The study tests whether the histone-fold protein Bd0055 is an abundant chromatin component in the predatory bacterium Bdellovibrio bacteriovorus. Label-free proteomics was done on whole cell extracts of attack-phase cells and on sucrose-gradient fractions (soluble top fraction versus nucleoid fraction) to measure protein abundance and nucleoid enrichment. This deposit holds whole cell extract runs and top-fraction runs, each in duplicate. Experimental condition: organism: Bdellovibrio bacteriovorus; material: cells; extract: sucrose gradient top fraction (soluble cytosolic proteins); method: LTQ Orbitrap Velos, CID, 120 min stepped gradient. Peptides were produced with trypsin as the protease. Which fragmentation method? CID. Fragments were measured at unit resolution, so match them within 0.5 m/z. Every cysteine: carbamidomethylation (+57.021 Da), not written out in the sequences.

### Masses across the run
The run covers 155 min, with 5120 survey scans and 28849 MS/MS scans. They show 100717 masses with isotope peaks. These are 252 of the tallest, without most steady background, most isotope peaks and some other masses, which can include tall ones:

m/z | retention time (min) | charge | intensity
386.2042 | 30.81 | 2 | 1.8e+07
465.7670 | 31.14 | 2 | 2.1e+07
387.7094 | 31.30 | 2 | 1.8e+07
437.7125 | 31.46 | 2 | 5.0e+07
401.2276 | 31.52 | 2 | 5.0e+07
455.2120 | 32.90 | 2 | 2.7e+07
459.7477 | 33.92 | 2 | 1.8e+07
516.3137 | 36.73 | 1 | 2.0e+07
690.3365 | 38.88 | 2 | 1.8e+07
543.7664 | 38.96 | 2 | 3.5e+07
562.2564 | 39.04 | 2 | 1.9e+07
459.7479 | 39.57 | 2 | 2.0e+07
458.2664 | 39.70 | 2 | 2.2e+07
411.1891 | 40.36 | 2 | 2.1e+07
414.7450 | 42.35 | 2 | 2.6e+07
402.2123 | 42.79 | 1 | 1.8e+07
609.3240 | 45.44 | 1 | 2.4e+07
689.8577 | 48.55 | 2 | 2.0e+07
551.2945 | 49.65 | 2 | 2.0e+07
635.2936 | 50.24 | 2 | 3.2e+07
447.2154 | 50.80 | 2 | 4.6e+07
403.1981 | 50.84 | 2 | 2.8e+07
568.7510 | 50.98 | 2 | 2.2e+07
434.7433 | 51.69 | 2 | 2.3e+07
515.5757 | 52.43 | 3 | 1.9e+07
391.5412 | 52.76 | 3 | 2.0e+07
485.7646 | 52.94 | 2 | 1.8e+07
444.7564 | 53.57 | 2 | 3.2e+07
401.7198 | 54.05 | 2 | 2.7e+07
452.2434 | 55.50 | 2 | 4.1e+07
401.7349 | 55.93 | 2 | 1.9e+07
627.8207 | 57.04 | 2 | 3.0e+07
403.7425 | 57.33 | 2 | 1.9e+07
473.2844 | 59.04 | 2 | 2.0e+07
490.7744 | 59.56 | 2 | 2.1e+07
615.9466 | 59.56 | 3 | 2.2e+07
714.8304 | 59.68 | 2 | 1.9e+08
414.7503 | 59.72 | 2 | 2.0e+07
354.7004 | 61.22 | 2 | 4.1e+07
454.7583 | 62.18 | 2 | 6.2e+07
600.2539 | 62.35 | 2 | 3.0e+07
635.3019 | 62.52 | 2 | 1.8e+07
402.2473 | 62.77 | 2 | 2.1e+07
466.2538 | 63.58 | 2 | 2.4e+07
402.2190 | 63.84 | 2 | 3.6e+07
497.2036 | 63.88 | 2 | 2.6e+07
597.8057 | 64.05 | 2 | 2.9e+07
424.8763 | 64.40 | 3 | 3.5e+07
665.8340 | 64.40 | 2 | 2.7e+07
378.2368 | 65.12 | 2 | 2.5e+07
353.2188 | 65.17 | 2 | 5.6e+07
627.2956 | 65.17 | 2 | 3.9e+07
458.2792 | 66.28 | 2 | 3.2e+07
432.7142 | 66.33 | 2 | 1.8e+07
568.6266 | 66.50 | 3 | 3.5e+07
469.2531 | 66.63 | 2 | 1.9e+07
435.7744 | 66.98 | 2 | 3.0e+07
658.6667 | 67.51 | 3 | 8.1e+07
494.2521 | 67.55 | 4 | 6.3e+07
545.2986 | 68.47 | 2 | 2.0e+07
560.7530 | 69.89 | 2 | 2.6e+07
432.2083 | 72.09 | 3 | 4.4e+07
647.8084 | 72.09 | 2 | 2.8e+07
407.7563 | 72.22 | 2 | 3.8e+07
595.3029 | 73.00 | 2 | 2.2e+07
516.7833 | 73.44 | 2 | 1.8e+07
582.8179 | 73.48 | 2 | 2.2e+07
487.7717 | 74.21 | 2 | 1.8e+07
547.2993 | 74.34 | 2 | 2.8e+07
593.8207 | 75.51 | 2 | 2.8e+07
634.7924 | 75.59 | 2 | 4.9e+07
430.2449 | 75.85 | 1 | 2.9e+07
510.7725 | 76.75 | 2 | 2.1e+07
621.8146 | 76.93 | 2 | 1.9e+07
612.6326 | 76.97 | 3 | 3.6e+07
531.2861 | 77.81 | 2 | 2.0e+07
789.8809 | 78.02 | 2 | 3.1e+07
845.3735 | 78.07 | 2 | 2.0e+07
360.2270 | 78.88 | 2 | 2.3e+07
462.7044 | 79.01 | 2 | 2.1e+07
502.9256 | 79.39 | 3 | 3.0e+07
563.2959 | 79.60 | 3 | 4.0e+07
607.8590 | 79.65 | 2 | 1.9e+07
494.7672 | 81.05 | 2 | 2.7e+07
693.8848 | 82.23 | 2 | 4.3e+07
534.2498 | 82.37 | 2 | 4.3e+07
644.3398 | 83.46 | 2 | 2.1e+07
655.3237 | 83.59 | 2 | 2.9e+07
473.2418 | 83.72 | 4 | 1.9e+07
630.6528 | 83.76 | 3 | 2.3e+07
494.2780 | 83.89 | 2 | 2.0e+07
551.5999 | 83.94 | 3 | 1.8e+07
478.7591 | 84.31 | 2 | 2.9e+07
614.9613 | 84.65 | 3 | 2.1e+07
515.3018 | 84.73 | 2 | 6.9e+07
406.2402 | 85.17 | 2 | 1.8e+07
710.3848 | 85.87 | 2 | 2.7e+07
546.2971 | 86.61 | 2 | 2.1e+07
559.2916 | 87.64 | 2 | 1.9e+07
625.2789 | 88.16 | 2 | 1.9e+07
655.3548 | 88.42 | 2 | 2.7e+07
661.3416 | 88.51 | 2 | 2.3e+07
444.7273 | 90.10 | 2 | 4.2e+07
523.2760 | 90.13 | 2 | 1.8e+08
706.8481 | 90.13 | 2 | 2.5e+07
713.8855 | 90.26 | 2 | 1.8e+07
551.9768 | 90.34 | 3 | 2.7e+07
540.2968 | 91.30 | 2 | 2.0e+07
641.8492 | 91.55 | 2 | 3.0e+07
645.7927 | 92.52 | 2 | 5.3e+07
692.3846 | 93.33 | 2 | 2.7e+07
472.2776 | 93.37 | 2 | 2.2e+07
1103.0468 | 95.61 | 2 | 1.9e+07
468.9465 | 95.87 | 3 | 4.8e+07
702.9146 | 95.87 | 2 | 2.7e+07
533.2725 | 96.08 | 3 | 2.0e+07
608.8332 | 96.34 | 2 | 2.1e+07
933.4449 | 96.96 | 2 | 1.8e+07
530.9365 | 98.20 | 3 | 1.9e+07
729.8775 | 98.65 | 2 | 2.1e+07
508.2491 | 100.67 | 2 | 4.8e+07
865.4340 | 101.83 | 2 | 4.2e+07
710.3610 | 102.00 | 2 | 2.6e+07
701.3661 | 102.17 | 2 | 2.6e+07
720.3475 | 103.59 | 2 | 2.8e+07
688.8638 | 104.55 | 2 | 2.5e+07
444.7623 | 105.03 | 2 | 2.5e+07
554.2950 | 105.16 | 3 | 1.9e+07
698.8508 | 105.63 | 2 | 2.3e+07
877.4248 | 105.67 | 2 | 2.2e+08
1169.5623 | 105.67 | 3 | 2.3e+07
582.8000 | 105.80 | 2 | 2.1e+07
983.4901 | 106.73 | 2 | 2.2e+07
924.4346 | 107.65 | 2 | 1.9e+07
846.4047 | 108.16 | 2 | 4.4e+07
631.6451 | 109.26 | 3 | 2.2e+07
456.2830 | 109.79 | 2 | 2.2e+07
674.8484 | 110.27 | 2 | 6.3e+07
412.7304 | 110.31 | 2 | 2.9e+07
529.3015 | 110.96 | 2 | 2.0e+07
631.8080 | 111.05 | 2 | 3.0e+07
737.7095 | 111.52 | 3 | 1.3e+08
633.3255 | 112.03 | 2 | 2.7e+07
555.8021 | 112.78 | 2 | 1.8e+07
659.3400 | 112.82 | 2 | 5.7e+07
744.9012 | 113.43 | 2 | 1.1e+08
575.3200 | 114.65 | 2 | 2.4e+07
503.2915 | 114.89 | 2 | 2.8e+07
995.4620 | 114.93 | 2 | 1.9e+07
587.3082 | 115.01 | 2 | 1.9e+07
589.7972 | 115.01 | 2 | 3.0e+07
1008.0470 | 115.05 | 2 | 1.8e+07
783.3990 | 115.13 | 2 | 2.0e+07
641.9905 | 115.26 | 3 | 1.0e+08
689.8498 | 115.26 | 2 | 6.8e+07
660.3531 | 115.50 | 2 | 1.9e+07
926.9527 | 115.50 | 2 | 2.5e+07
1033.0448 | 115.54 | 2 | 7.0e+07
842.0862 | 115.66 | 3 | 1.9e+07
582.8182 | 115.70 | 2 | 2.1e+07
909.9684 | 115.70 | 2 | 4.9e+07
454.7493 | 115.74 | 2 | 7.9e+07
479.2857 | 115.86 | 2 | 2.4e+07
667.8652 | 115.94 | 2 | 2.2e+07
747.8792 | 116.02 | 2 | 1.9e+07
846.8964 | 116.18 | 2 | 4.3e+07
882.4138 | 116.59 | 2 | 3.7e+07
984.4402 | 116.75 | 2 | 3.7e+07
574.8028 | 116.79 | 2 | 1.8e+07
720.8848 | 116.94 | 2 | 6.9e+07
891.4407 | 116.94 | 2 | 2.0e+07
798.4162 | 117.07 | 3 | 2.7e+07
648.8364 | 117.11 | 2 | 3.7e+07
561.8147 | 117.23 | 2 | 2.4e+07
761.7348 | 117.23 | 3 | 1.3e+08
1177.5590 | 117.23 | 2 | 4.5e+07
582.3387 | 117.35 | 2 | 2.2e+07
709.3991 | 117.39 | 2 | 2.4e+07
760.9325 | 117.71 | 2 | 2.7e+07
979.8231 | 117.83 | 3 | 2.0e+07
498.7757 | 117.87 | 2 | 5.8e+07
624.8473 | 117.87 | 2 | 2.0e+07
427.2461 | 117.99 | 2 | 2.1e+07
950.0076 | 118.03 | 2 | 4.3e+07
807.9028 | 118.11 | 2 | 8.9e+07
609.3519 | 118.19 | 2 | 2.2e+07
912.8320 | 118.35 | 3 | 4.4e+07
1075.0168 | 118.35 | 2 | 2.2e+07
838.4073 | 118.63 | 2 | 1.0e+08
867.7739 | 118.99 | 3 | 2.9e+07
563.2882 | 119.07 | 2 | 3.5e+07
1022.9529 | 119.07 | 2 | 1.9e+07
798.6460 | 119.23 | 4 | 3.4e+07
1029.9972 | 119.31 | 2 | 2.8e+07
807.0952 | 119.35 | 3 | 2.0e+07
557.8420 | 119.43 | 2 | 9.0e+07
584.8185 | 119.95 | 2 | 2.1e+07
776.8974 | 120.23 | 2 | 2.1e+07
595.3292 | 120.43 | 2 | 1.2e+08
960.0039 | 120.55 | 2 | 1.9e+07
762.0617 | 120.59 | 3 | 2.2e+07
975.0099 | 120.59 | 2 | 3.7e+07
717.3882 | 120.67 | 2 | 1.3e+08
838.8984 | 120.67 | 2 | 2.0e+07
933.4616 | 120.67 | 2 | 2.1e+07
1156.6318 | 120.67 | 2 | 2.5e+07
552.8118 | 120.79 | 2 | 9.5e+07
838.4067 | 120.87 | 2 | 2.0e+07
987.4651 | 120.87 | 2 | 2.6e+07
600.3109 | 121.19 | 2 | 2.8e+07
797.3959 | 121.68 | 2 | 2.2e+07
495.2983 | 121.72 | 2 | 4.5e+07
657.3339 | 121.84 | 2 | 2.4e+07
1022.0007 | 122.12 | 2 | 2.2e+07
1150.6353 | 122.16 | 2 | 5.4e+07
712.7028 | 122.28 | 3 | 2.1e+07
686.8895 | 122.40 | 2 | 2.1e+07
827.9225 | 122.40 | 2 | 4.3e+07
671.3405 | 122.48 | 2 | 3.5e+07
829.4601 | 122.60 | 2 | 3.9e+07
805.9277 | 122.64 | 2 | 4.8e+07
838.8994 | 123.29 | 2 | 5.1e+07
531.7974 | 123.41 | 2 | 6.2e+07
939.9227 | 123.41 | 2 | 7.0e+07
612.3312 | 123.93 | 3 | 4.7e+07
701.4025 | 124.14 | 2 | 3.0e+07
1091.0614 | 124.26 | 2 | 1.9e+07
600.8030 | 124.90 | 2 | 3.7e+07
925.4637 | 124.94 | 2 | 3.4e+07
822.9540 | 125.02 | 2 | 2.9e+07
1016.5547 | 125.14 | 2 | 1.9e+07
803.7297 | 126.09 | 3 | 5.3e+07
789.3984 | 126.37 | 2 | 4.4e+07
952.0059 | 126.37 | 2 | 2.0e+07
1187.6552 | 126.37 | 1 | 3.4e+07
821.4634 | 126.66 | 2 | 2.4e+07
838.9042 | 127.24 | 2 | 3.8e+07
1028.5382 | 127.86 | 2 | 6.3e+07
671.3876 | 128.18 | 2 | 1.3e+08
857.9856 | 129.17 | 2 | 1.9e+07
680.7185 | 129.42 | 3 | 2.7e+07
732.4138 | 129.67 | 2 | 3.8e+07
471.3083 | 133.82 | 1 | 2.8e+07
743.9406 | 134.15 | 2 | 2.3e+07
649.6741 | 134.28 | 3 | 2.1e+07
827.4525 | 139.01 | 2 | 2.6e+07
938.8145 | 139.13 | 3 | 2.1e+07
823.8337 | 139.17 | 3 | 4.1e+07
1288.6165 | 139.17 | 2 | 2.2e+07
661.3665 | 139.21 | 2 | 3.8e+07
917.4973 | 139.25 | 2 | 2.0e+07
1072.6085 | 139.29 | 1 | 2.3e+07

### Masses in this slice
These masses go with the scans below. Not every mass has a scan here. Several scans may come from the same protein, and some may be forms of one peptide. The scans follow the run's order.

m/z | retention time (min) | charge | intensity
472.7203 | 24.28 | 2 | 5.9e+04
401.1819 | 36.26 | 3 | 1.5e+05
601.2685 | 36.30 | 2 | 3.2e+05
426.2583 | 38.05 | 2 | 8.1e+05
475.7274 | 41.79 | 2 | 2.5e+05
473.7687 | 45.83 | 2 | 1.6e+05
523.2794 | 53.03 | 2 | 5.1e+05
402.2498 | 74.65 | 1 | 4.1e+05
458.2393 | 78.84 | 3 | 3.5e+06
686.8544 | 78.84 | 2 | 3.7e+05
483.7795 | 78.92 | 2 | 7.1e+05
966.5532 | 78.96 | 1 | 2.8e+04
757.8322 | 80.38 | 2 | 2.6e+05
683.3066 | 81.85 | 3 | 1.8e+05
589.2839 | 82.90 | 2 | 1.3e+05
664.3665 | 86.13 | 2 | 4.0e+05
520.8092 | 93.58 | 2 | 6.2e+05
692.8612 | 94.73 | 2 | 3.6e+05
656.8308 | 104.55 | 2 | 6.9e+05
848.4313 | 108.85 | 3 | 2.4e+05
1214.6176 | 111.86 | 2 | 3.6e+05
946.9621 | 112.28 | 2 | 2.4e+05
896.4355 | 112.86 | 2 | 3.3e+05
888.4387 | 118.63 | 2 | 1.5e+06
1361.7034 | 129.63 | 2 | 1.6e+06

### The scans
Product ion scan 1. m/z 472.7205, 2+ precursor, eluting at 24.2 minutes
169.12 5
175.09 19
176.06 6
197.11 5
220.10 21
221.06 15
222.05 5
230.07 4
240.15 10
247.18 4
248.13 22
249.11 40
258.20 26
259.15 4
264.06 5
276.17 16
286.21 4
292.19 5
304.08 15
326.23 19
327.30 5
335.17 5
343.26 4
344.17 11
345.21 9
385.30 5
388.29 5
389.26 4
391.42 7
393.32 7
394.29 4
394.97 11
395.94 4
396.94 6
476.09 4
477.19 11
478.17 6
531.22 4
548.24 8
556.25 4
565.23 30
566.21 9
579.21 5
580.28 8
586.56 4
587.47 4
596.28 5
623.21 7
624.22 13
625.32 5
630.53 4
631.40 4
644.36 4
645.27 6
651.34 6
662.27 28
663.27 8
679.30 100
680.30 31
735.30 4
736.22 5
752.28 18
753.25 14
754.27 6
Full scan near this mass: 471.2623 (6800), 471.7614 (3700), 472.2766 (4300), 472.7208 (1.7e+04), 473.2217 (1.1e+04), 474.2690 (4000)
Peptide call: QHNNFER
Confidence: 0.95
Other contenders: none found
From: Chaperone protein DnaJ (dnaJ, Q6MNG0)
Ions assigned: 679.30 is y5 | 249.11 is b2-NH3 | 680.30 is y5 isotope | 565.23 is y4 | 662.27 is y5-NH3 | 248.13 is b2-H2O | 175.09 is y1 | 752.28 is b6-H2O | 304.08 is y2 | 624.22 is b5-NH3 | 477.19 is b4-NH3 | 566.21 is y4 isotope | 548.24 is y4-NH3 | 663.27 is y5-NH3 isotope | 623.21 is b5-H2O | 625.32 is b5-NH3 isotope | 476.09 is b4-H2O | 286.21 is y2-H2O

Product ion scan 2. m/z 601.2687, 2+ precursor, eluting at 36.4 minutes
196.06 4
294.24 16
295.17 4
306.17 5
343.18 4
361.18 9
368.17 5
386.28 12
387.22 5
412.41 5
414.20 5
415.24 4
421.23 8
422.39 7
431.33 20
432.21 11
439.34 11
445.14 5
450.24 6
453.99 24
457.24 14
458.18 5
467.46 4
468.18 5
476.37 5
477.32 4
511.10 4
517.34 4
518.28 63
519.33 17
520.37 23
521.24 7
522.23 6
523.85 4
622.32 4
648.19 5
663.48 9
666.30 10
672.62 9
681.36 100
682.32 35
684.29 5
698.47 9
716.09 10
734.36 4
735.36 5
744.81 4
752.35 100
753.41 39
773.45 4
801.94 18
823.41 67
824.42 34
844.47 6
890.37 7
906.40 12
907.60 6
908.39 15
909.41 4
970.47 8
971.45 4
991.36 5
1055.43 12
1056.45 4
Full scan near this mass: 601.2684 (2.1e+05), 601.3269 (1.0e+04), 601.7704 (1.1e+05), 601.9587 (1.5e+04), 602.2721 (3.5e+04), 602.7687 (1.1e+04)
Peptide call: GSSM[+15.9949]AAYSHFK
Confidence: 0.99
Other contenders: none found
From: Cytochrome c domain-containing protein (Bd0284, Q6MR17)
Ions assigned: 752.35 is y6 | 681.36 is y5 | 823.41 is y7 | 518.28 is y4 | 753.41 is y6 isotope | 682.32 is y5 isotope | 824.42 is y7 isotope | 520.37 is y9-H2O^2 | 431.33 is y3 | 519.33 is y4 isotope | 294.24 is y2 | 908.39 is b9 | 1055.43 is b10 | 666.30 is b7-H2O | 361.18 is b4-H2O | 970.47 is y8 | 890.37 is b9-H2O | 521.24 is b6 | 450.24 is b5 | 412.41 is y7^2 | 414.20 is y3-NH3 | 735.36 is y6-NH3 | 684.29 is b7 | 734.36 is y6-H2O | 1056.45 is b10 isotope | 909.41 is b9 isotope | 971.45 is y8 isotope

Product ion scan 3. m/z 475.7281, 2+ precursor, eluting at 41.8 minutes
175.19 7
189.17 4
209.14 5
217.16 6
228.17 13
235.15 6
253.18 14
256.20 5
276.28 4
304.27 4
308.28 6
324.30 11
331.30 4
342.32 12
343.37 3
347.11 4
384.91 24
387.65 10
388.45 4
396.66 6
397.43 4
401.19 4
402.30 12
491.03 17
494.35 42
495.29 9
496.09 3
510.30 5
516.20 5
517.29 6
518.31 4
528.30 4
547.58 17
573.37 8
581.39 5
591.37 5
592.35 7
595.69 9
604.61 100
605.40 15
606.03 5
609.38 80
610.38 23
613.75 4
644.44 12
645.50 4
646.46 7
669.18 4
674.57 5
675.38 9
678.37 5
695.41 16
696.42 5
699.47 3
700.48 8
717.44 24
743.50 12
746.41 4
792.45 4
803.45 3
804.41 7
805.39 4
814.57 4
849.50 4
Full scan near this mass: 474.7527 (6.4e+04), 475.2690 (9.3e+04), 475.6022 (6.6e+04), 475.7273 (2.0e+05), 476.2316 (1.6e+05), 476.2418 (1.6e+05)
Peptide call: FGHDAFTR
Confidence: 0.99
Other contenders: none found
From: Chaperone protein DnaJ (dnaJ, Q6MNG0)
Ions assigned: 609.38 is y5 | 494.35 is y4 | 610.38 is y5 isotope | 342.32 is b3 | 402.30 is y7^2 | 324.30 is b3-H2O | 495.29 is y4 isotope | 675.38 is b6 | 175.19 is y1 | 592.35 is y5-NH3 | 591.37 is y5-H2O | 510.30 is b5-H2O | 276.28 is y2 | 528.30 is b5 | 746.41 is y6 | 803.45 is y7

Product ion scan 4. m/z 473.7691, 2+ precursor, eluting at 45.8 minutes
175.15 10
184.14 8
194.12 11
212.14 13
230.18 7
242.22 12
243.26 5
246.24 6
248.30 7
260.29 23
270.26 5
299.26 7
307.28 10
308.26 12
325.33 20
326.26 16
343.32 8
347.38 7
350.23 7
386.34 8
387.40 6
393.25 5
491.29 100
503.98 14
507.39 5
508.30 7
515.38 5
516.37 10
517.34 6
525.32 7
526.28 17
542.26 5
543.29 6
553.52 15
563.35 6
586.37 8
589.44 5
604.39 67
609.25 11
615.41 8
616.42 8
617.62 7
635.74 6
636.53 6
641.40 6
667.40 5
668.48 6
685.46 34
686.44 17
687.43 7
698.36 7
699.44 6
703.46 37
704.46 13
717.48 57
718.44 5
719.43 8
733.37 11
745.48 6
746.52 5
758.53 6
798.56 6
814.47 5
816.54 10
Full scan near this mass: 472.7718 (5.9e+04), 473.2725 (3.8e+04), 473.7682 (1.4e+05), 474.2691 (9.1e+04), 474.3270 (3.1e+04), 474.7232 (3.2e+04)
Peptide call: QTILSGTAR
Confidence: 0.99
Other contenders: none found
From: Penicillin-binding protein 1B (mrcB, Q6MI27)
Ions assigned: 491.29 is y5 | 604.39 is y6 | 717.48 is y7 | 325.33 is b3-H2O | 526.28 is b5-NH3 | 212.14 is b2-H2O | 175.15 is y1 | 343.32 is b3 | 586.37 is y6-H2O | 525.32 is b5-H2O | 230.18 is b2 | 347.38 is y3 | 543.29 is b5 | 515.38 is a5 | 718.44 is y7 isotope

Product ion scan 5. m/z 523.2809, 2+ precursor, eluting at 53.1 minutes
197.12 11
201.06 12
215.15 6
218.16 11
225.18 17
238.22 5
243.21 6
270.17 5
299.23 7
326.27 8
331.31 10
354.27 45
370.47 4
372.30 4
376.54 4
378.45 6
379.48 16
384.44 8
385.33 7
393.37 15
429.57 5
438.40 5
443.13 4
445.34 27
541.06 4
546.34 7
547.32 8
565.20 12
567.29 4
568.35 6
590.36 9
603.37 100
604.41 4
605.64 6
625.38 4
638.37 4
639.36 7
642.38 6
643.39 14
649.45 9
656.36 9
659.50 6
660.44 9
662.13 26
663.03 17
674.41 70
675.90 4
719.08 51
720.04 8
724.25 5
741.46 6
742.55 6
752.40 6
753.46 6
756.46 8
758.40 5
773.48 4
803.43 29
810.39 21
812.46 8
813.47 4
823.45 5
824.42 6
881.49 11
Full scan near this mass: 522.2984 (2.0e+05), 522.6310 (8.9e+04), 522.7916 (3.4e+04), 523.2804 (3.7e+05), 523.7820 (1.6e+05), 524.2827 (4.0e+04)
Peptide call: ELEASANIAK
Confidence: 0.99
Other contenders: none found
From: 7-cyano-7-deazaguanine synthase (queC, Q6MKZ5)
Ions assigned: 603.37 is y6 | 674.41 is y7 | 354.27 is b3-H2O | 803.43 is y8 | 445.34 is y4 | 810.39 is b8-H2O | 225.18 is b2-H2O | 393.37 is y8-H2O^2 | 201.06 is y2-NH3 | 881.49 is b9-H2O | 218.16 is y2 | 331.31 is y3 | 656.36 is y7-H2O | 243.21 is b2 | 215.15 is a2 | 372.30 is b3 | 604.41 is y6 isotope

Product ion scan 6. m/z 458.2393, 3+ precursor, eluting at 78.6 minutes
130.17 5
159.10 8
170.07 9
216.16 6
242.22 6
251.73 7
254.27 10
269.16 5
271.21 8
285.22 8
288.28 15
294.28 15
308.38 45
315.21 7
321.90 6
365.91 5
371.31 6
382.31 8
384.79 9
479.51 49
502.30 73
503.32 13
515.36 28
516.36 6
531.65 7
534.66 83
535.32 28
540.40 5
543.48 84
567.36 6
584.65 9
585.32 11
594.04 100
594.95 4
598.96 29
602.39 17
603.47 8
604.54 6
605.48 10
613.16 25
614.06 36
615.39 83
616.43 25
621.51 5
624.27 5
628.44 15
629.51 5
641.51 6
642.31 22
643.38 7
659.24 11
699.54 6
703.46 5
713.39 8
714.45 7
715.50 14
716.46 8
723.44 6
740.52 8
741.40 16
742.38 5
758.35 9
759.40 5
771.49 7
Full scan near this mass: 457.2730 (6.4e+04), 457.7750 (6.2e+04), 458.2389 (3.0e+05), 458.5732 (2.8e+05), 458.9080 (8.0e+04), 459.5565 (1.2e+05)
Peptide call: WTQGEGVIAHFK
Confidence: 0.99
Other contenders: none found
From: Cytochrome c domain-containing protein (Bd0284, Q6MR17)
Ions assigned: 594.04 is y11^2 | 543.48 is y10^2 | 615.39 is y5 | 502.30 is y4 | 479.51 is y9^2 | 308.38 is y5^2 | 614.06 is b11^2 | 616.43 is y5 isotope | 602.39 is b5 | 294.28 is y2 | 288.28 is b2 | 503.32 is y4 isotope | 659.24 is b6 | 758.35 is b7 | 603.47 is b5 isotope | 771.49 is y7 | 540.40 is b10^2 | 130.17 is y1-NH3 | 759.40 is b7 isotope

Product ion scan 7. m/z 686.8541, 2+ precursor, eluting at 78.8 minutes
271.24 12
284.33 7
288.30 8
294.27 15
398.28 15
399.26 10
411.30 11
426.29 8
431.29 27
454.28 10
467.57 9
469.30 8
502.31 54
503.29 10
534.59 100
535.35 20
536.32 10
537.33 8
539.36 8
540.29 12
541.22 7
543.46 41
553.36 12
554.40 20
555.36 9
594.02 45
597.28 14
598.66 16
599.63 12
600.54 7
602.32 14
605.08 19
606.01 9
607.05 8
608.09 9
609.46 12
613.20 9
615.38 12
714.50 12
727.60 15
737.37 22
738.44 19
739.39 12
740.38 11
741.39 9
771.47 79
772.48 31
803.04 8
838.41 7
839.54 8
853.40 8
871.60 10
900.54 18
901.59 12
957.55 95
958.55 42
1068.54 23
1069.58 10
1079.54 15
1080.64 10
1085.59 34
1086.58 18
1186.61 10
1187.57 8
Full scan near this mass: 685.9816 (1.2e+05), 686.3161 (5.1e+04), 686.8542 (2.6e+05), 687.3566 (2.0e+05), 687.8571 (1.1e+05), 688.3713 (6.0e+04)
The same neutral mass as scan 6, at another charge and at about the same time. Shared peaks include scan 6's b2, b5, y2, y4, y5, y7, y10^2 and y11^2.
Peptide call: WTQGEGVIAHFK
Confidence: 0.99
Other contenders: none found
From: Cytochrome c domain-containing protein (Bd0284, Q6MR17)
Ions assigned: 957.55 is y9 | 771.47 is y7 | 502.31 is y4 | 594.02 is y11^2 | 958.55 is y9 isotope | 543.46 is y10^2 | 1085.59 is y10 | 772.48 is y7 isotope | 431.29 is y3 | 1068.54 is y10-NH3 | 1086.58 is y10 isotope | 900.54 is y8 | 1079.54 is b10 | 294.27 is y2 | 398.28 is b3-H2O | 602.32 is b5 | 714.50 is y6 | 615.38 is y5 | 901.59 is y8 isotope | 1069.58 is y10-NH3 isotope | 1080.64 is b10 isotope | 503.29 is y4 isotope | 1186.61 is y11 | 871.60 is b8 | 853.40 is b8-H2O | 288.30 is b2 | 1187.57 is y11 isotope

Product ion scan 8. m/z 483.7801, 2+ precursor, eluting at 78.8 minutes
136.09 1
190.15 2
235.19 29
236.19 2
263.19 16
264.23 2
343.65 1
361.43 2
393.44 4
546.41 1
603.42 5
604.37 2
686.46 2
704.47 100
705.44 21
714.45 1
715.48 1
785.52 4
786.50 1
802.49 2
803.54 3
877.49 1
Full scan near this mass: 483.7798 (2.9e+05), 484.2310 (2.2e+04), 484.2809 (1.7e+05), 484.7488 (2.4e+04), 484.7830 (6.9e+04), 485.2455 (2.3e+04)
Peptide call: YVTEITLK
Confidence: 0.99
Other contenders: none found
From: Chaperone protein DnaJ (dnaJ, Q6MNG0)
Ions assigned: 704.47 is y6 | 235.19 is a2 | 705.44 is y6 isotope | 263.19 is b2 | 603.42 is y5 | 785.52 is y7-H2O | 393.44 is y7-H2O^2 | 803.54 is y7 | 802.49 is b7-H2O | 604.37 is y5 isotope | 686.46 is y6-H2O

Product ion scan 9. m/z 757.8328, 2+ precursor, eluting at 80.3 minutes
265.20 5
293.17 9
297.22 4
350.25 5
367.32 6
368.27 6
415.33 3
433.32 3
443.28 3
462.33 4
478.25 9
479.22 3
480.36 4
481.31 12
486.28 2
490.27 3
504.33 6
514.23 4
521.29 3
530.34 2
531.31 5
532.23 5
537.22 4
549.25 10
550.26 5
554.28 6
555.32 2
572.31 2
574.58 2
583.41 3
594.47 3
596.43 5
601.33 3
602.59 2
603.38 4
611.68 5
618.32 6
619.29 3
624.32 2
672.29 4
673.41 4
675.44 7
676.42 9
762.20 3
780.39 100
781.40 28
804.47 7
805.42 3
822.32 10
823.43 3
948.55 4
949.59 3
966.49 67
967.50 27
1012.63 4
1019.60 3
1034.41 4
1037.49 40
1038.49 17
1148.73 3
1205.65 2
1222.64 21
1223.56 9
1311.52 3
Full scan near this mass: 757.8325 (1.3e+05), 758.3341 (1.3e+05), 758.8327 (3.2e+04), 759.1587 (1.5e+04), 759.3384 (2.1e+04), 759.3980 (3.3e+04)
Peptide call: YEGQAWSPDNYGK
Confidence: 0.99
Other contenders: none found
From: Penicillin-binding protein 1B (mrcB, Q6MI27)
Ions assigned: 780.39 is y7 | 966.49 is y8 | 1037.49 is y9 | 781.40 is y7 isotope | 967.50 is y8 isotope | 1222.64 is y11 | 1038.49 is y9 isotope | 481.31 is y4 | 822.32 is b7 | 549.25 is b5 | 1223.56 is y11 isotope | 293.17 is b2 | 676.42 is y12^2 or y6-NH3 | 478.25 is b4 | 675.44 is y6-H2O | 804.47 is b7-H2O | 367.32 is y3 | 531.31 is b5-H2O | 265.20 is a2 | 596.43 is y5 | 1034.41 is b9 | 948.55 is y8-H2O | 823.43 is b7 isotope | 521.29 is a5 | 479.22 is b4 isotope | 583.41 is y10^2 | 1311.52 is b11 | 1019.60 is y9-H2O | 949.59 is y8-H2O isotope | 1205.65 is y11-NH3

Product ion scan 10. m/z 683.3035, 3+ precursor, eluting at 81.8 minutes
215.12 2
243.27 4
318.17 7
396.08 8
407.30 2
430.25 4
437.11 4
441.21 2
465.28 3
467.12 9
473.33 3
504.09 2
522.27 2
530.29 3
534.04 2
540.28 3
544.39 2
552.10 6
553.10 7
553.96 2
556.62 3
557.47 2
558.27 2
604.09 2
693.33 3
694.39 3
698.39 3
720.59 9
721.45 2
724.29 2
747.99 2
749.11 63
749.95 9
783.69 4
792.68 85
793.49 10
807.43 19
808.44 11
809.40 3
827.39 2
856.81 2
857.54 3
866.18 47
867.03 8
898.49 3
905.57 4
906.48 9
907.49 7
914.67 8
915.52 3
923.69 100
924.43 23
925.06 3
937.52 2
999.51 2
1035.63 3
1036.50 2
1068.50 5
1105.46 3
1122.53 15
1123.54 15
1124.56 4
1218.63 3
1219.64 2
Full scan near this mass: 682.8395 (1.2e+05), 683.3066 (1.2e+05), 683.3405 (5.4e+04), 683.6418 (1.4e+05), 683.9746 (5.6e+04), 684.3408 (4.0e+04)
Peptide call: AMDFSGDPDLTAEGHAQASK
Confidence: 0.99
Other contenders: none found
From: Probable phosphoglycerate mutase (Bd1254, Q6MNJ9)
Ions assigned: 923.69 is y18^2 | 792.68 is y16^2 | 749.11 is y15^2 | 866.18 is y17^2 | 720.59 is y14^2 | 318.17 is b3 | 552.10 is b5 | 465.28 is b4 | 898.49 is y9 | 698.39 is y7 | 827.39 is y8 | 724.29 is b7 | 999.51 is y10

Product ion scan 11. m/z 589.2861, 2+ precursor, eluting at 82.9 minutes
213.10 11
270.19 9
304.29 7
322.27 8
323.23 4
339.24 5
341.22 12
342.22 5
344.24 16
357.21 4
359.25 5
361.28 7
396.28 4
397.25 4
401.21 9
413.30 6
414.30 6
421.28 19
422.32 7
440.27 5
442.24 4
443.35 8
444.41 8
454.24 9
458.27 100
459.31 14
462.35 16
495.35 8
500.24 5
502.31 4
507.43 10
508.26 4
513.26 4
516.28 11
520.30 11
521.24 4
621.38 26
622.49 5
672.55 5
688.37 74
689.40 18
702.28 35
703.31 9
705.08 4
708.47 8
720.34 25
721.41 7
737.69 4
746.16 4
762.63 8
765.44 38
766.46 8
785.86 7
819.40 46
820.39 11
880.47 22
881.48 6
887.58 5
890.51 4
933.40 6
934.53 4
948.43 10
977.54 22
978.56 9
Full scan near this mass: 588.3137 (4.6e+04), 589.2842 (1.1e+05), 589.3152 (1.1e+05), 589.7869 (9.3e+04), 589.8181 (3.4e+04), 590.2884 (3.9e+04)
Peptide call: no peptide assigned

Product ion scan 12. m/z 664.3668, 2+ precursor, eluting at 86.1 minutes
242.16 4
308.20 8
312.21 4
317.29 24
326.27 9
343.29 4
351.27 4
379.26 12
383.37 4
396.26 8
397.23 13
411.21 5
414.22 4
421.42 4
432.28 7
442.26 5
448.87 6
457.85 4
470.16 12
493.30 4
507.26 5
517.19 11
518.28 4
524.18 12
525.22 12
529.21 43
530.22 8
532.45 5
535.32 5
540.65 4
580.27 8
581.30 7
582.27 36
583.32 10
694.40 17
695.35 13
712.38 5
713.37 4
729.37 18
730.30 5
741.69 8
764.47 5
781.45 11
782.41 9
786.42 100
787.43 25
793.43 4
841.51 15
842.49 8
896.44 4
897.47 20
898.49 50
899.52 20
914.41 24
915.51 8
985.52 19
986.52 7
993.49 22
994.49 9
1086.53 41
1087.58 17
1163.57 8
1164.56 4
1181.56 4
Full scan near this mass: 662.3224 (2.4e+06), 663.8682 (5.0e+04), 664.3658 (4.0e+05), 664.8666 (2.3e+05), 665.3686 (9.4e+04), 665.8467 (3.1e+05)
Peptide call: QLTAQGLSPDGLK
Confidence: 0.99
Other contenders: none found
From: Penicillin-binding protein 1B (mrcB, Q6MI27)
Ions assigned: 786.42 is y8 | 529.21 is y5 | 1086.53 is y11 | 582.27 is b6-NH3 | 787.43 is y8 isotope | 317.29 is y3 | 914.41 is y9 | 993.49 is b10-H2O | 897.47 is y9-NH3 | 985.52 is y10 | 729.37 is y7 | 694.40 is b7-H2O | 1087.58 is y11 isotope | 397.23 is b4-NH3 | 525.22 is b5-NH3 | 524.18 is b5-H2O | 781.45 is b8-H2O | 583.32 is b6-NH3 isotope | 326.27 is b3-NH3 | 530.22 is y5 isotope | 1163.57 is b12-H2O | 915.51 is y9 isotope | 396.26 is b4-H2O | 432.28 is y4 | 986.52 is y10 isotope | 730.30 is y7 isotope | 493.30 is y10^2 | 343.29 is b3 | 1181.56 is b12 | 457.85 is y9^2

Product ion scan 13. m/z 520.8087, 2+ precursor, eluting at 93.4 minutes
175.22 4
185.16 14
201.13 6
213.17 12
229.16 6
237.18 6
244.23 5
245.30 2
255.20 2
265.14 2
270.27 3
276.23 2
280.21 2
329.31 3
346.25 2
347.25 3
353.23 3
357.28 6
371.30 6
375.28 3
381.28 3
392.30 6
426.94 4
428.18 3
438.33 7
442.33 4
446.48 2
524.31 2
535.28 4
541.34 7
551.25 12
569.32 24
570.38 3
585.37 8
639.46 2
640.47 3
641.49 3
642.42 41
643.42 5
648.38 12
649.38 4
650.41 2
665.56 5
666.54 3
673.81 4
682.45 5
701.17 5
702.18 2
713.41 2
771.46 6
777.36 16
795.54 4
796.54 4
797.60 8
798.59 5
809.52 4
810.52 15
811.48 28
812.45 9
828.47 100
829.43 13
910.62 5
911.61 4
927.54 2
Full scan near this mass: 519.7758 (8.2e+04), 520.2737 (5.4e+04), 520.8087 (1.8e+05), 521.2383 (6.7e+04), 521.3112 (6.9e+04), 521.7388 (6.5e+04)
Peptide call: LVGEGLPSLR
Confidence: 0.99
Other contenders: none found
From: Chaperone protein DnaJ (dnaJ, Q6MNG0)
Ions assigned: 828.47 is y8 | 642.42 is y6 | 811.48 is y8-NH3 | 569.32 is b6 | 810.52 is y8-H2O | 185.16 is a2 | 829.43 is y8 isotope | 551.25 is b6-H2O | 648.38 is b7-H2O | 213.17 is b2 | 812.45 is y8-NH3 isotope | 585.37 is y5 | 541.34 is a6 | 438.33 is b5-H2O | 357.28 is y3-H2O | 371.30 is a4 | 771.46 is y7 | 643.42 is y6 isotope | 175.22 is y1 | 649.38 is b7-H2O isotope | 375.28 is y3 | 570.38 is b6 isotope | 381.28 is b4-H2O | 927.54 is y9

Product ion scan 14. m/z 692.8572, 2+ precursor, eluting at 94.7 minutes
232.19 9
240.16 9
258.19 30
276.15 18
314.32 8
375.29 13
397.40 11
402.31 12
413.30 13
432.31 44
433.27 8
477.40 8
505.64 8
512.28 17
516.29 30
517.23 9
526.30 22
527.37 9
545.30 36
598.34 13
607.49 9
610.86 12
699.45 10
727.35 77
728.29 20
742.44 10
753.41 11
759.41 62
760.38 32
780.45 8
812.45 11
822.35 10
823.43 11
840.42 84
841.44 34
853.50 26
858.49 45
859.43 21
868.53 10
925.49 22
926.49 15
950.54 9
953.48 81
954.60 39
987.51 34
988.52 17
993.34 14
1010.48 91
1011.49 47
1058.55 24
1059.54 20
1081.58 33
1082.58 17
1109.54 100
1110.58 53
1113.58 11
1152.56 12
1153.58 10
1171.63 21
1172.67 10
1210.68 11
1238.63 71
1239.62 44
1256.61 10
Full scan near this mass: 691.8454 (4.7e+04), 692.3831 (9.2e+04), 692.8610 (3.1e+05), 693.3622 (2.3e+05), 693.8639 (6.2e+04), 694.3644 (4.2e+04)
Peptide call: RDYYEILGVEK
Confidence: 0.99
Other contenders: none found
From: Chaperone protein DnaJ (dnaJ, Q6MNG0)
Ions assigned: 1109.54 is b9 | 1010.48 is b8 | 840.42 is b6 | 953.48 is b7 | 727.35 is b5 | 1238.63 is b10 | 1110.58 is b9 isotope | 1011.49 is b8 isotope | 432.31 is y4 | 1239.62 is b10 isotope | 954.60 is b7 isotope | 545.30 is y5 | 841.44 is b6 isotope | 258.19 is y2-H2O | 925.49 is a7 | 728.29 is b5 isotope | 276.15 is y2 | 375.29 is y3 | 598.34 is b4 | 1210.68 is a10 or y10-H2O | 823.43 is b6-NH3 | 812.45 is a6 | 1113.58 is y9 | 822.35 is b6-H2O | 950.54 is y8 | 433.27 is y4 isotope | 477.40 is b7^2

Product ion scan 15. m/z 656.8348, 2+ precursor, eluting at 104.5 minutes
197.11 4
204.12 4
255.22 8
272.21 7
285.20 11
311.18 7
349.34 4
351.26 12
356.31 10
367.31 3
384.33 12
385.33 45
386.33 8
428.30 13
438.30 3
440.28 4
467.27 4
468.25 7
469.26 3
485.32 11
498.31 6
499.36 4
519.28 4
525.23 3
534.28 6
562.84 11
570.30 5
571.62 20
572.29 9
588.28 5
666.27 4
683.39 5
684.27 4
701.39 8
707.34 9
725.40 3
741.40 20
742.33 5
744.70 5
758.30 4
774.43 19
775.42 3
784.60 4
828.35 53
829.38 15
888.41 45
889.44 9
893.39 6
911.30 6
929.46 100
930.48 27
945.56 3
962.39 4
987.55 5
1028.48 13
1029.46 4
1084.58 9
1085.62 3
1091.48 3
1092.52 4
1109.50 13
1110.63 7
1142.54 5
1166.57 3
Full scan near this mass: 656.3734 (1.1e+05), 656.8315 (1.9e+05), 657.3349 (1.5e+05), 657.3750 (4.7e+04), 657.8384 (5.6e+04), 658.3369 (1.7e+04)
Peptide call: GLNVTSEGGFFGK
Confidence: 0.99
Other contenders: none found
From: Chaperone protein DnaJ (dnaJ, Q6MNG0)
Ions assigned: 929.46 is y9 | 828.35 is y8 | 930.48 is y9 isotope | 741.40 is y7 | 829.38 is y8 isotope | 1028.48 is y10 | 1109.50 is b11 | 384.33 is b4 | 351.26 is y3 | 485.32 is b5 | 285.20 is b3 | 562.84 is y11-H2O^2 | 356.31 is a4 | 572.29 is b6 | 701.39 is b7 | 468.25 is b5-NH3 | 1110.63 is b11 isotope | 498.31 is y4 | 1142.54 is y11 | 742.33 is y7 isotope | 683.39 is b7-H2O | 1092.52 is b11-NH3 | 962.39 is b10 | 1029.46 is y10 isotope | 467.27 is b5-H2O | 758.30 is b8 | 204.12 is y2 | 1166.57 is b12 | 1091.48 is b11-H2O | 945.56 is b10-NH3 | 367.31 is b4-NH3

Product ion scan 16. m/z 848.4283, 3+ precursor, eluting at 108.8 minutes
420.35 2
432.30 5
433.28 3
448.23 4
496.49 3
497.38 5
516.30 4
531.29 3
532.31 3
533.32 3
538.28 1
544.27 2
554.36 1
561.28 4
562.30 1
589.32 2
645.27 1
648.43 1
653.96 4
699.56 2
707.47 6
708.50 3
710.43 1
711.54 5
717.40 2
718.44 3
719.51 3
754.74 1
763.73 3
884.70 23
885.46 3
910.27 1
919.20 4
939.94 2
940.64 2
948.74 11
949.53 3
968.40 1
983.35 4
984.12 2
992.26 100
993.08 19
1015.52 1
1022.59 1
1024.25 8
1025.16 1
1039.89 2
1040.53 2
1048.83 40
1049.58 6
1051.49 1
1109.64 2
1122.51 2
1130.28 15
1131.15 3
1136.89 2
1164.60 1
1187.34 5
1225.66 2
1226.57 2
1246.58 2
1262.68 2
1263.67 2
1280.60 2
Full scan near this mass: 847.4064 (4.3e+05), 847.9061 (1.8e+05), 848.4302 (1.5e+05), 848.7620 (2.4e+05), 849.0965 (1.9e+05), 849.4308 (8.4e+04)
Peptide call: GLNYISQAQFDEADRQPLPGAPR
Confidence: 0.99
Other contenders: none found
From: Penicillin-binding protein 1B (mrcB, Q6MI27)
Ions assigned: 992.26 is y18^2 | 1048.83 is y19^2 | 884.70 is y16^2 | 1130.28 is y20^2 | 948.74 is y17^2 | 1024.25 is b18^2 | 707.47 is y7 | 1187.34 is y21^2 | 711.54 is y13^2 | 497.38 is y5 | 919.20 is b16^2 | 653.96 is y12^2 | 561.28 is b5 | 448.23 is b4 | 496.49 is y9^2 | 708.50 is y7 isotope | 544.27 is b5-NH3 | 562.30 is b5 isotope

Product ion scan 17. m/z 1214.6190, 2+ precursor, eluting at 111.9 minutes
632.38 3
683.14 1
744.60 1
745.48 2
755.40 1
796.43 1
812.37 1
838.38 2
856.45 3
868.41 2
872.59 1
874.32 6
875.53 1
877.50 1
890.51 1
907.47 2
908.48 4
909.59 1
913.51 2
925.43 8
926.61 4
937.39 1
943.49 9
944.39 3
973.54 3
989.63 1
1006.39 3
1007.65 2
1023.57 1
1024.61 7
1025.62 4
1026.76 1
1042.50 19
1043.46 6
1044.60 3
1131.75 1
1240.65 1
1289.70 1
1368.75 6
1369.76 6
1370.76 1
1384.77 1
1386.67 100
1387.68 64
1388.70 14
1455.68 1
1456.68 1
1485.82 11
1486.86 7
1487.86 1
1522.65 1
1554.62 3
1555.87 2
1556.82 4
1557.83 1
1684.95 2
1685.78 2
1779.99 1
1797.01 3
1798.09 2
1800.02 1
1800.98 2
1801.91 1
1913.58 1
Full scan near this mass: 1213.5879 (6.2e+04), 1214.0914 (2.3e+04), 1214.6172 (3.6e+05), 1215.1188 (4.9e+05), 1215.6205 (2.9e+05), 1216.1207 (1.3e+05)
Peptide call: SSLLVEDQAVPTGSAVEIDNQQK
Confidence: 0.99
Other contenders: none found
From: 7-cyano-7-deazaguanine synthase (queC, Q6MKZ5)
Ions assigned: 1386.67 is y13 | 1387.68 is y13 isotope | 1042.50 is b10 | 1485.82 is y14 | 943.49 is b9 | 925.43 is b9-H2O | 1024.61 is b10-H2O | 1486.86 is y14 isotope | 1369.76 is y13-NH3 | 1368.75 is y13-H2O | 874.32 is y7 | 1043.46 is b10 isotope | 1556.82 is y15 | 1044.60 is y9 | 944.39 is b9 isotope | 973.54 is y8 | 856.45 is y7-H2O | 1797.01 is b18 | 632.38 is y5 | 745.48 is y6 | 1798.09 is b18 isotope | 1370.76 is y13-NH3 isotope | 1240.65 is b12 | 1557.83 is y15 isotope

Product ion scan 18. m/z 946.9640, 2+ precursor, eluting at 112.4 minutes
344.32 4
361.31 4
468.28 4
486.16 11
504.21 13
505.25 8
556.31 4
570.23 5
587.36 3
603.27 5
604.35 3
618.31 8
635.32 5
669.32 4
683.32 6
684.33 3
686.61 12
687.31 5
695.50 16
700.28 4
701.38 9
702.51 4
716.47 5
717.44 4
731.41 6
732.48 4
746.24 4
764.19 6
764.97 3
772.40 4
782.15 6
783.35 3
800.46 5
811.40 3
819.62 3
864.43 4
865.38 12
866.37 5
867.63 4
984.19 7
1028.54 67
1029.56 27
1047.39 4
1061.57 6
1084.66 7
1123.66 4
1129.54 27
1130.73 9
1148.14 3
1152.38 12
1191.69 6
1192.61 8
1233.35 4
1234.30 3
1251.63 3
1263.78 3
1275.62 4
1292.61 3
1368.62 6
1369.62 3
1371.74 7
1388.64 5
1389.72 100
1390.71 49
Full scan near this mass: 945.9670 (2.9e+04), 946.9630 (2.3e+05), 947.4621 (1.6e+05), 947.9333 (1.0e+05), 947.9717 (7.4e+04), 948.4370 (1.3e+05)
Peptide call: TESGEPYTPVTLLNDEK
Confidence: 0.99
Other contenders: none found
From: Penicillin-binding protein 1B (mrcB, Q6MI27)
Ions assigned: 1389.72 is y12 | 1028.54 is y9 | 1390.71 is y12 isotope | 1129.54 is y10 | 1029.56 is y9 isotope | 695.50 is y12^2 | 504.21 is b5 | 865.38 is b8 | 686.61 is y12-H2O^2 | 486.16 is b5-H2O | 1130.73 is y10 isotope | 618.31 is y5 | 505.25 is y4 | 1371.74 is y12-H2O | 764.19 is b7 | 1061.57 is b10 | 731.41 is y6 | 1388.64 is b13 | 866.37 is b8 isotope | 746.24 is b7-H2O | 732.48 is y6 isotope | 1292.61 is y11

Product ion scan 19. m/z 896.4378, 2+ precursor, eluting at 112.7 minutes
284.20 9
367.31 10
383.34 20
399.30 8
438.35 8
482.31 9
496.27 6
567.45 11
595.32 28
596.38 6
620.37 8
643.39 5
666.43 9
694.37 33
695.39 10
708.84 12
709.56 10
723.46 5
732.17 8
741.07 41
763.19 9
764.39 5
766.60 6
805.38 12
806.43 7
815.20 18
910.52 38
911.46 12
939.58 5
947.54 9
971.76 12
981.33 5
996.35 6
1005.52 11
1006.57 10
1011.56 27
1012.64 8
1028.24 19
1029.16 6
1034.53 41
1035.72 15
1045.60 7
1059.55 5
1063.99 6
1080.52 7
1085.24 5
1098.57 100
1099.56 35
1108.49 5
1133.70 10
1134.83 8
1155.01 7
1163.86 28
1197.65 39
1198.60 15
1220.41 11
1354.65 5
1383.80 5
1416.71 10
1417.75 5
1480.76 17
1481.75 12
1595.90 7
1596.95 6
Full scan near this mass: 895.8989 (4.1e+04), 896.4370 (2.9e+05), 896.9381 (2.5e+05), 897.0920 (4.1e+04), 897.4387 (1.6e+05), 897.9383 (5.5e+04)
Peptide call: VPDPWVSTPEM[+15.9949]VAYGK
Confidence: 0.99
Other contenders: none found
From: Cytochrome c domain-containing protein (Bd0284, Q6MR17)
Ions assigned: 1098.57 is y10 | 741.07 is y13^2 | 1197.65 is y11 | 910.52 is y8 | 1099.56 is y10 isotope | 694.37 is b6 | 595.32 is b5 | 1011.56 is y9 | 1480.76 is y13 | 1198.60 is y11 isotope | 1481.75 is y13 isotope | 911.46 is y8 isotope | 567.45 is a5 | 695.39 is b6 isotope | 367.31 is y3 | 284.20 is a3 | 666.43 is a6 or y6-H2O | 438.35 is y4 | 1012.64 is y9 isotope | 1595.90 is y14 | 1080.52 is y10-H2O | 1596.95 is y14 isotope | 596.38 is b5 isotope | 1108.49 is b10 | 1354.65 is b12 | 1383.80 is y12

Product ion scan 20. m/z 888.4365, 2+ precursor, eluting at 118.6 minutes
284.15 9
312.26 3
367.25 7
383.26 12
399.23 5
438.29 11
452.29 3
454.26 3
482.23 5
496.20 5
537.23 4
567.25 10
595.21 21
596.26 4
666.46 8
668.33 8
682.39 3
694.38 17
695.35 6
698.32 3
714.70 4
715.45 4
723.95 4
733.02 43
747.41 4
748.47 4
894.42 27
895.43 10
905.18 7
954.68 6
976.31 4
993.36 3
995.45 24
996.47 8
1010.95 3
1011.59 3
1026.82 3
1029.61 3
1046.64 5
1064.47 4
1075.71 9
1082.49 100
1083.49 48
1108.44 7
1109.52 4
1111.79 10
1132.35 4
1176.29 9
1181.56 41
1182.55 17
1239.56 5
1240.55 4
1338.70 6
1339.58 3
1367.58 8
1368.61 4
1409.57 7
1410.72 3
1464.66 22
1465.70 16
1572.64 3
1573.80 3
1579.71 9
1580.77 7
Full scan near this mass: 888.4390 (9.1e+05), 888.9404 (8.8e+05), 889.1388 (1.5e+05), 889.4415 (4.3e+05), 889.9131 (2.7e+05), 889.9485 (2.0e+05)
Relative to scan 19, the neutral mass is about 16.00 Da lighter. The peaks in common include scan 19's b5, b6, b10, y3 and y4. Moved by the same mass: scan 19's b12 to 1338.70, y8 to 894.42, y9 to 995.45, y10 to 1082.49, y11 to 1181.56.
Peptide call: VPDPWVSTPEMVAYGK
Confidence: 0.99
Other contenders: none found
From: Cytochrome c domain-containing protein (Bd0284, Q6MR17)
Ions assigned: 1082.49 is y10 | 1083.49 is y10 isotope | 733.02 is y13^2 | 1181.56 is y11 | 894.42 is y8 | 995.45 is y9 | 1464.66 is y13 | 595.21 is b5 | 1182.55 is y11 isotope | 694.38 is b6 | 1465.70 is y13 isotope | 438.29 is y4 | 895.43 is y8 isotope | 567.25 is a5 | 284.15 is a3 | 1579.71 is y14 | 1367.58 is y12 | 666.46 is a6 | 668.33 is y6 | 996.47 is y9 isotope | 1108.44 is b10 | 1580.77 is y14 isotope | 1409.57 is b13 | 367.25 is y3 | 1338.70 is b12 | 695.35 is b6 isotope | 1239.56 is b11 | 596.26 is b5 isotope | 1240.55 is b11 isotope | 1368.61 is y12 isotope | 1064.47 is y10-H2O | 537.23 is y5 | 1109.52 is b10 isotope | 312.26 is b3 | 1339.58 is b12 isotope | 1573.80 is b14 isotope | 1410.72 is b13 isotope | 1572.64 is b14

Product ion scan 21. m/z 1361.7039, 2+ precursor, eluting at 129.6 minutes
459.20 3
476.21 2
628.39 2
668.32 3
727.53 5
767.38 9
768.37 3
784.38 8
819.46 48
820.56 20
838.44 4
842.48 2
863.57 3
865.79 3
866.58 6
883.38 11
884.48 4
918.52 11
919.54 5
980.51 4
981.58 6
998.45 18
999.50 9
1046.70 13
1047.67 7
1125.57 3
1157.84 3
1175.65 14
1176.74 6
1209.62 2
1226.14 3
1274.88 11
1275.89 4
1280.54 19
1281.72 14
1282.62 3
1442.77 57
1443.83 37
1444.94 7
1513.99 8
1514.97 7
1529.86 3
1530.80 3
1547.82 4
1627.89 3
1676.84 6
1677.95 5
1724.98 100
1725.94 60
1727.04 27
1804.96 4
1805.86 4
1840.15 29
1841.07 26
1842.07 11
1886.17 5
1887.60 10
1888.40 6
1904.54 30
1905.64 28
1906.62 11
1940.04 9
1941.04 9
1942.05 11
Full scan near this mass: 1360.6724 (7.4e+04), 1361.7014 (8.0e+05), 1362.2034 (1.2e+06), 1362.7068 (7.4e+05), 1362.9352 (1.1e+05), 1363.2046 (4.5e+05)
Peptide call: GVDLGENVVDPNAPAVEGAVPVFDITK
Confidence: 0.99
Other contenders: none found
From: Cytochrome c domain-containing protein (Bd0284, Q6MR17)
Ions assigned: 1724.98 is y17 | 1725.94 is y17 isotope | 1442.77 is y14 | 819.46 is y7 | 1443.83 is y14 isotope | 1840.15 is y18 | 1841.07 is y18 isotope | 820.56 is y7 isotope | 1280.54 is b13 | 998.45 is b10 | 1281.72 is b13 isotope | 1175.65 is y11 | 1046.70 is y10 | 883.38 is b9 | 918.52 is y8 | 1274.88 is y12 or y25-H2O^2 | 999.50 is b10 isotope | 767.38 is b8-NH3 | 784.38 is b8 | 1513.99 is y15 | 1514.97 is y15 isotope | 1047.67 is y10 isotope | 1676.84 is b17 | 866.58 is b9-NH3 | 1176.74 is y11 isotope | 981.58 is b10-NH3 | 1677.95 is b17 isotope | 919.54 is y8 isotope | 980.51 is b10-H2O | 1547.82 is b16 | 884.48 is b9 isotope | 1804.96 is b19 | 1805.86 is b19 isotope | 459.20 is y4-NH3 | 1530.80 is b16-NH3 | 1226.14 is y24^2 | 1627.89 is y16 | 668.32 is b7-NH3 | 768.37 is b8-NH3 isotope | 1529.86 is b16-H2O | 1209.62 is b12 | 476.21 is y4

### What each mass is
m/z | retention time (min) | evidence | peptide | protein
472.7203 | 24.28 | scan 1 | QHNNFER | dnaJ
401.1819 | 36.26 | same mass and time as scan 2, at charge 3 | GSSM[+15.9949]AAYSHFK | Cytochrome c domain-containing protein (Q6MR17)
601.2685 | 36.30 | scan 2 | GSSM[+15.9949]AAYSHFK | Cytochrome c domain-containing protein (Q6MR17)
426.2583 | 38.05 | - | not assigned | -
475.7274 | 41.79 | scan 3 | FGHDAFTR | dnaJ
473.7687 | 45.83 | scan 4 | QTILSGTAR | mrcB
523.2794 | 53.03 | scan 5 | ELEASANIAK | queC
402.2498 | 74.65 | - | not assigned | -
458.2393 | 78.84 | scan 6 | WTQGEGVIAHFK | Cytochrome c domain-containing protein (Q6MR17)
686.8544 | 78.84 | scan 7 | WTQGEGVIAHFK | Cytochrome c domain-containing protein (Q6MR17)
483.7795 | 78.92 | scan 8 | YVTEITLK | dnaJ
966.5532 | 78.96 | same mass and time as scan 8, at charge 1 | YVTEITLK | dnaJ
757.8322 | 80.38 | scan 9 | YEGQAWSPDNYGK | mrcB
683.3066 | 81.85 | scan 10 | AMDFSGDPDLTAEGHAQASK | Probable phosphoglycerate mutase (Q6MNJ9)
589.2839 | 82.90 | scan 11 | not assigned | -
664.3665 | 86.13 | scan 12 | QLTAQGLSPDGLK | mrcB
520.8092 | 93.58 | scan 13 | LVGEGLPSLR | dnaJ
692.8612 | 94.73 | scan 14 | RDYYEILGVEK | dnaJ
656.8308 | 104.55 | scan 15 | GLNVTSEGGFFGK | dnaJ
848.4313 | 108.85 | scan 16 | GLNYISQAQFDEADRQPLPGAPR | mrcB
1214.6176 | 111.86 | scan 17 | SSLLVEDQAVPTGSAVEIDNQQK | queC
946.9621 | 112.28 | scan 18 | TESGEPYTPVTLLNDEK | mrcB
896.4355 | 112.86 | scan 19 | VPDPWVSTPEM[+15.9949]VAYGK | Cytochrome c domain-containing protein (Q6MR17)
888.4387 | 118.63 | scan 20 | VPDPWVSTPEMVAYGK | Cytochrome c domain-containing protein (Q6MR17)
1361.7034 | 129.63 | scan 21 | GVDLGENVVDPNAPAVEGAVPVFDITK | Cytochrome c domain-containing protein (Q6MR17)

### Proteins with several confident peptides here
- Scans 1, 3, 8, 13, 14 and 15: 6 peptides of Chaperone protein DnaJ (dnaJ, Q6MNG0). These scans cover residues 5-15, 70-77, 127-134, 260-266, 313-322 and 357-369 of its 371 residues.
- Scans 2, 6, 7, 19, 20 and 21: 4 peptides of Cytochrome c domain-containing protein (Bd0284, Q6MR17). These scans cover residues 36-78, 115-126 and 134-144 of its 178 residues.
- Scans 4, 9, 12, 16 and 18: 5 peptides of Penicillin-binding protein 1B (mrcB, Q6MI27). These scans cover residues 367-389, 406-418, 514-530, 535-547 and 665-673 of its 790 residues.
- Scans 5 and 17: 2 peptides of 7-cyano-7-deazaguanine synthase (queC, Q6MKZ5). These scans cover residues 47-56 and 76-98 of its 231 residues.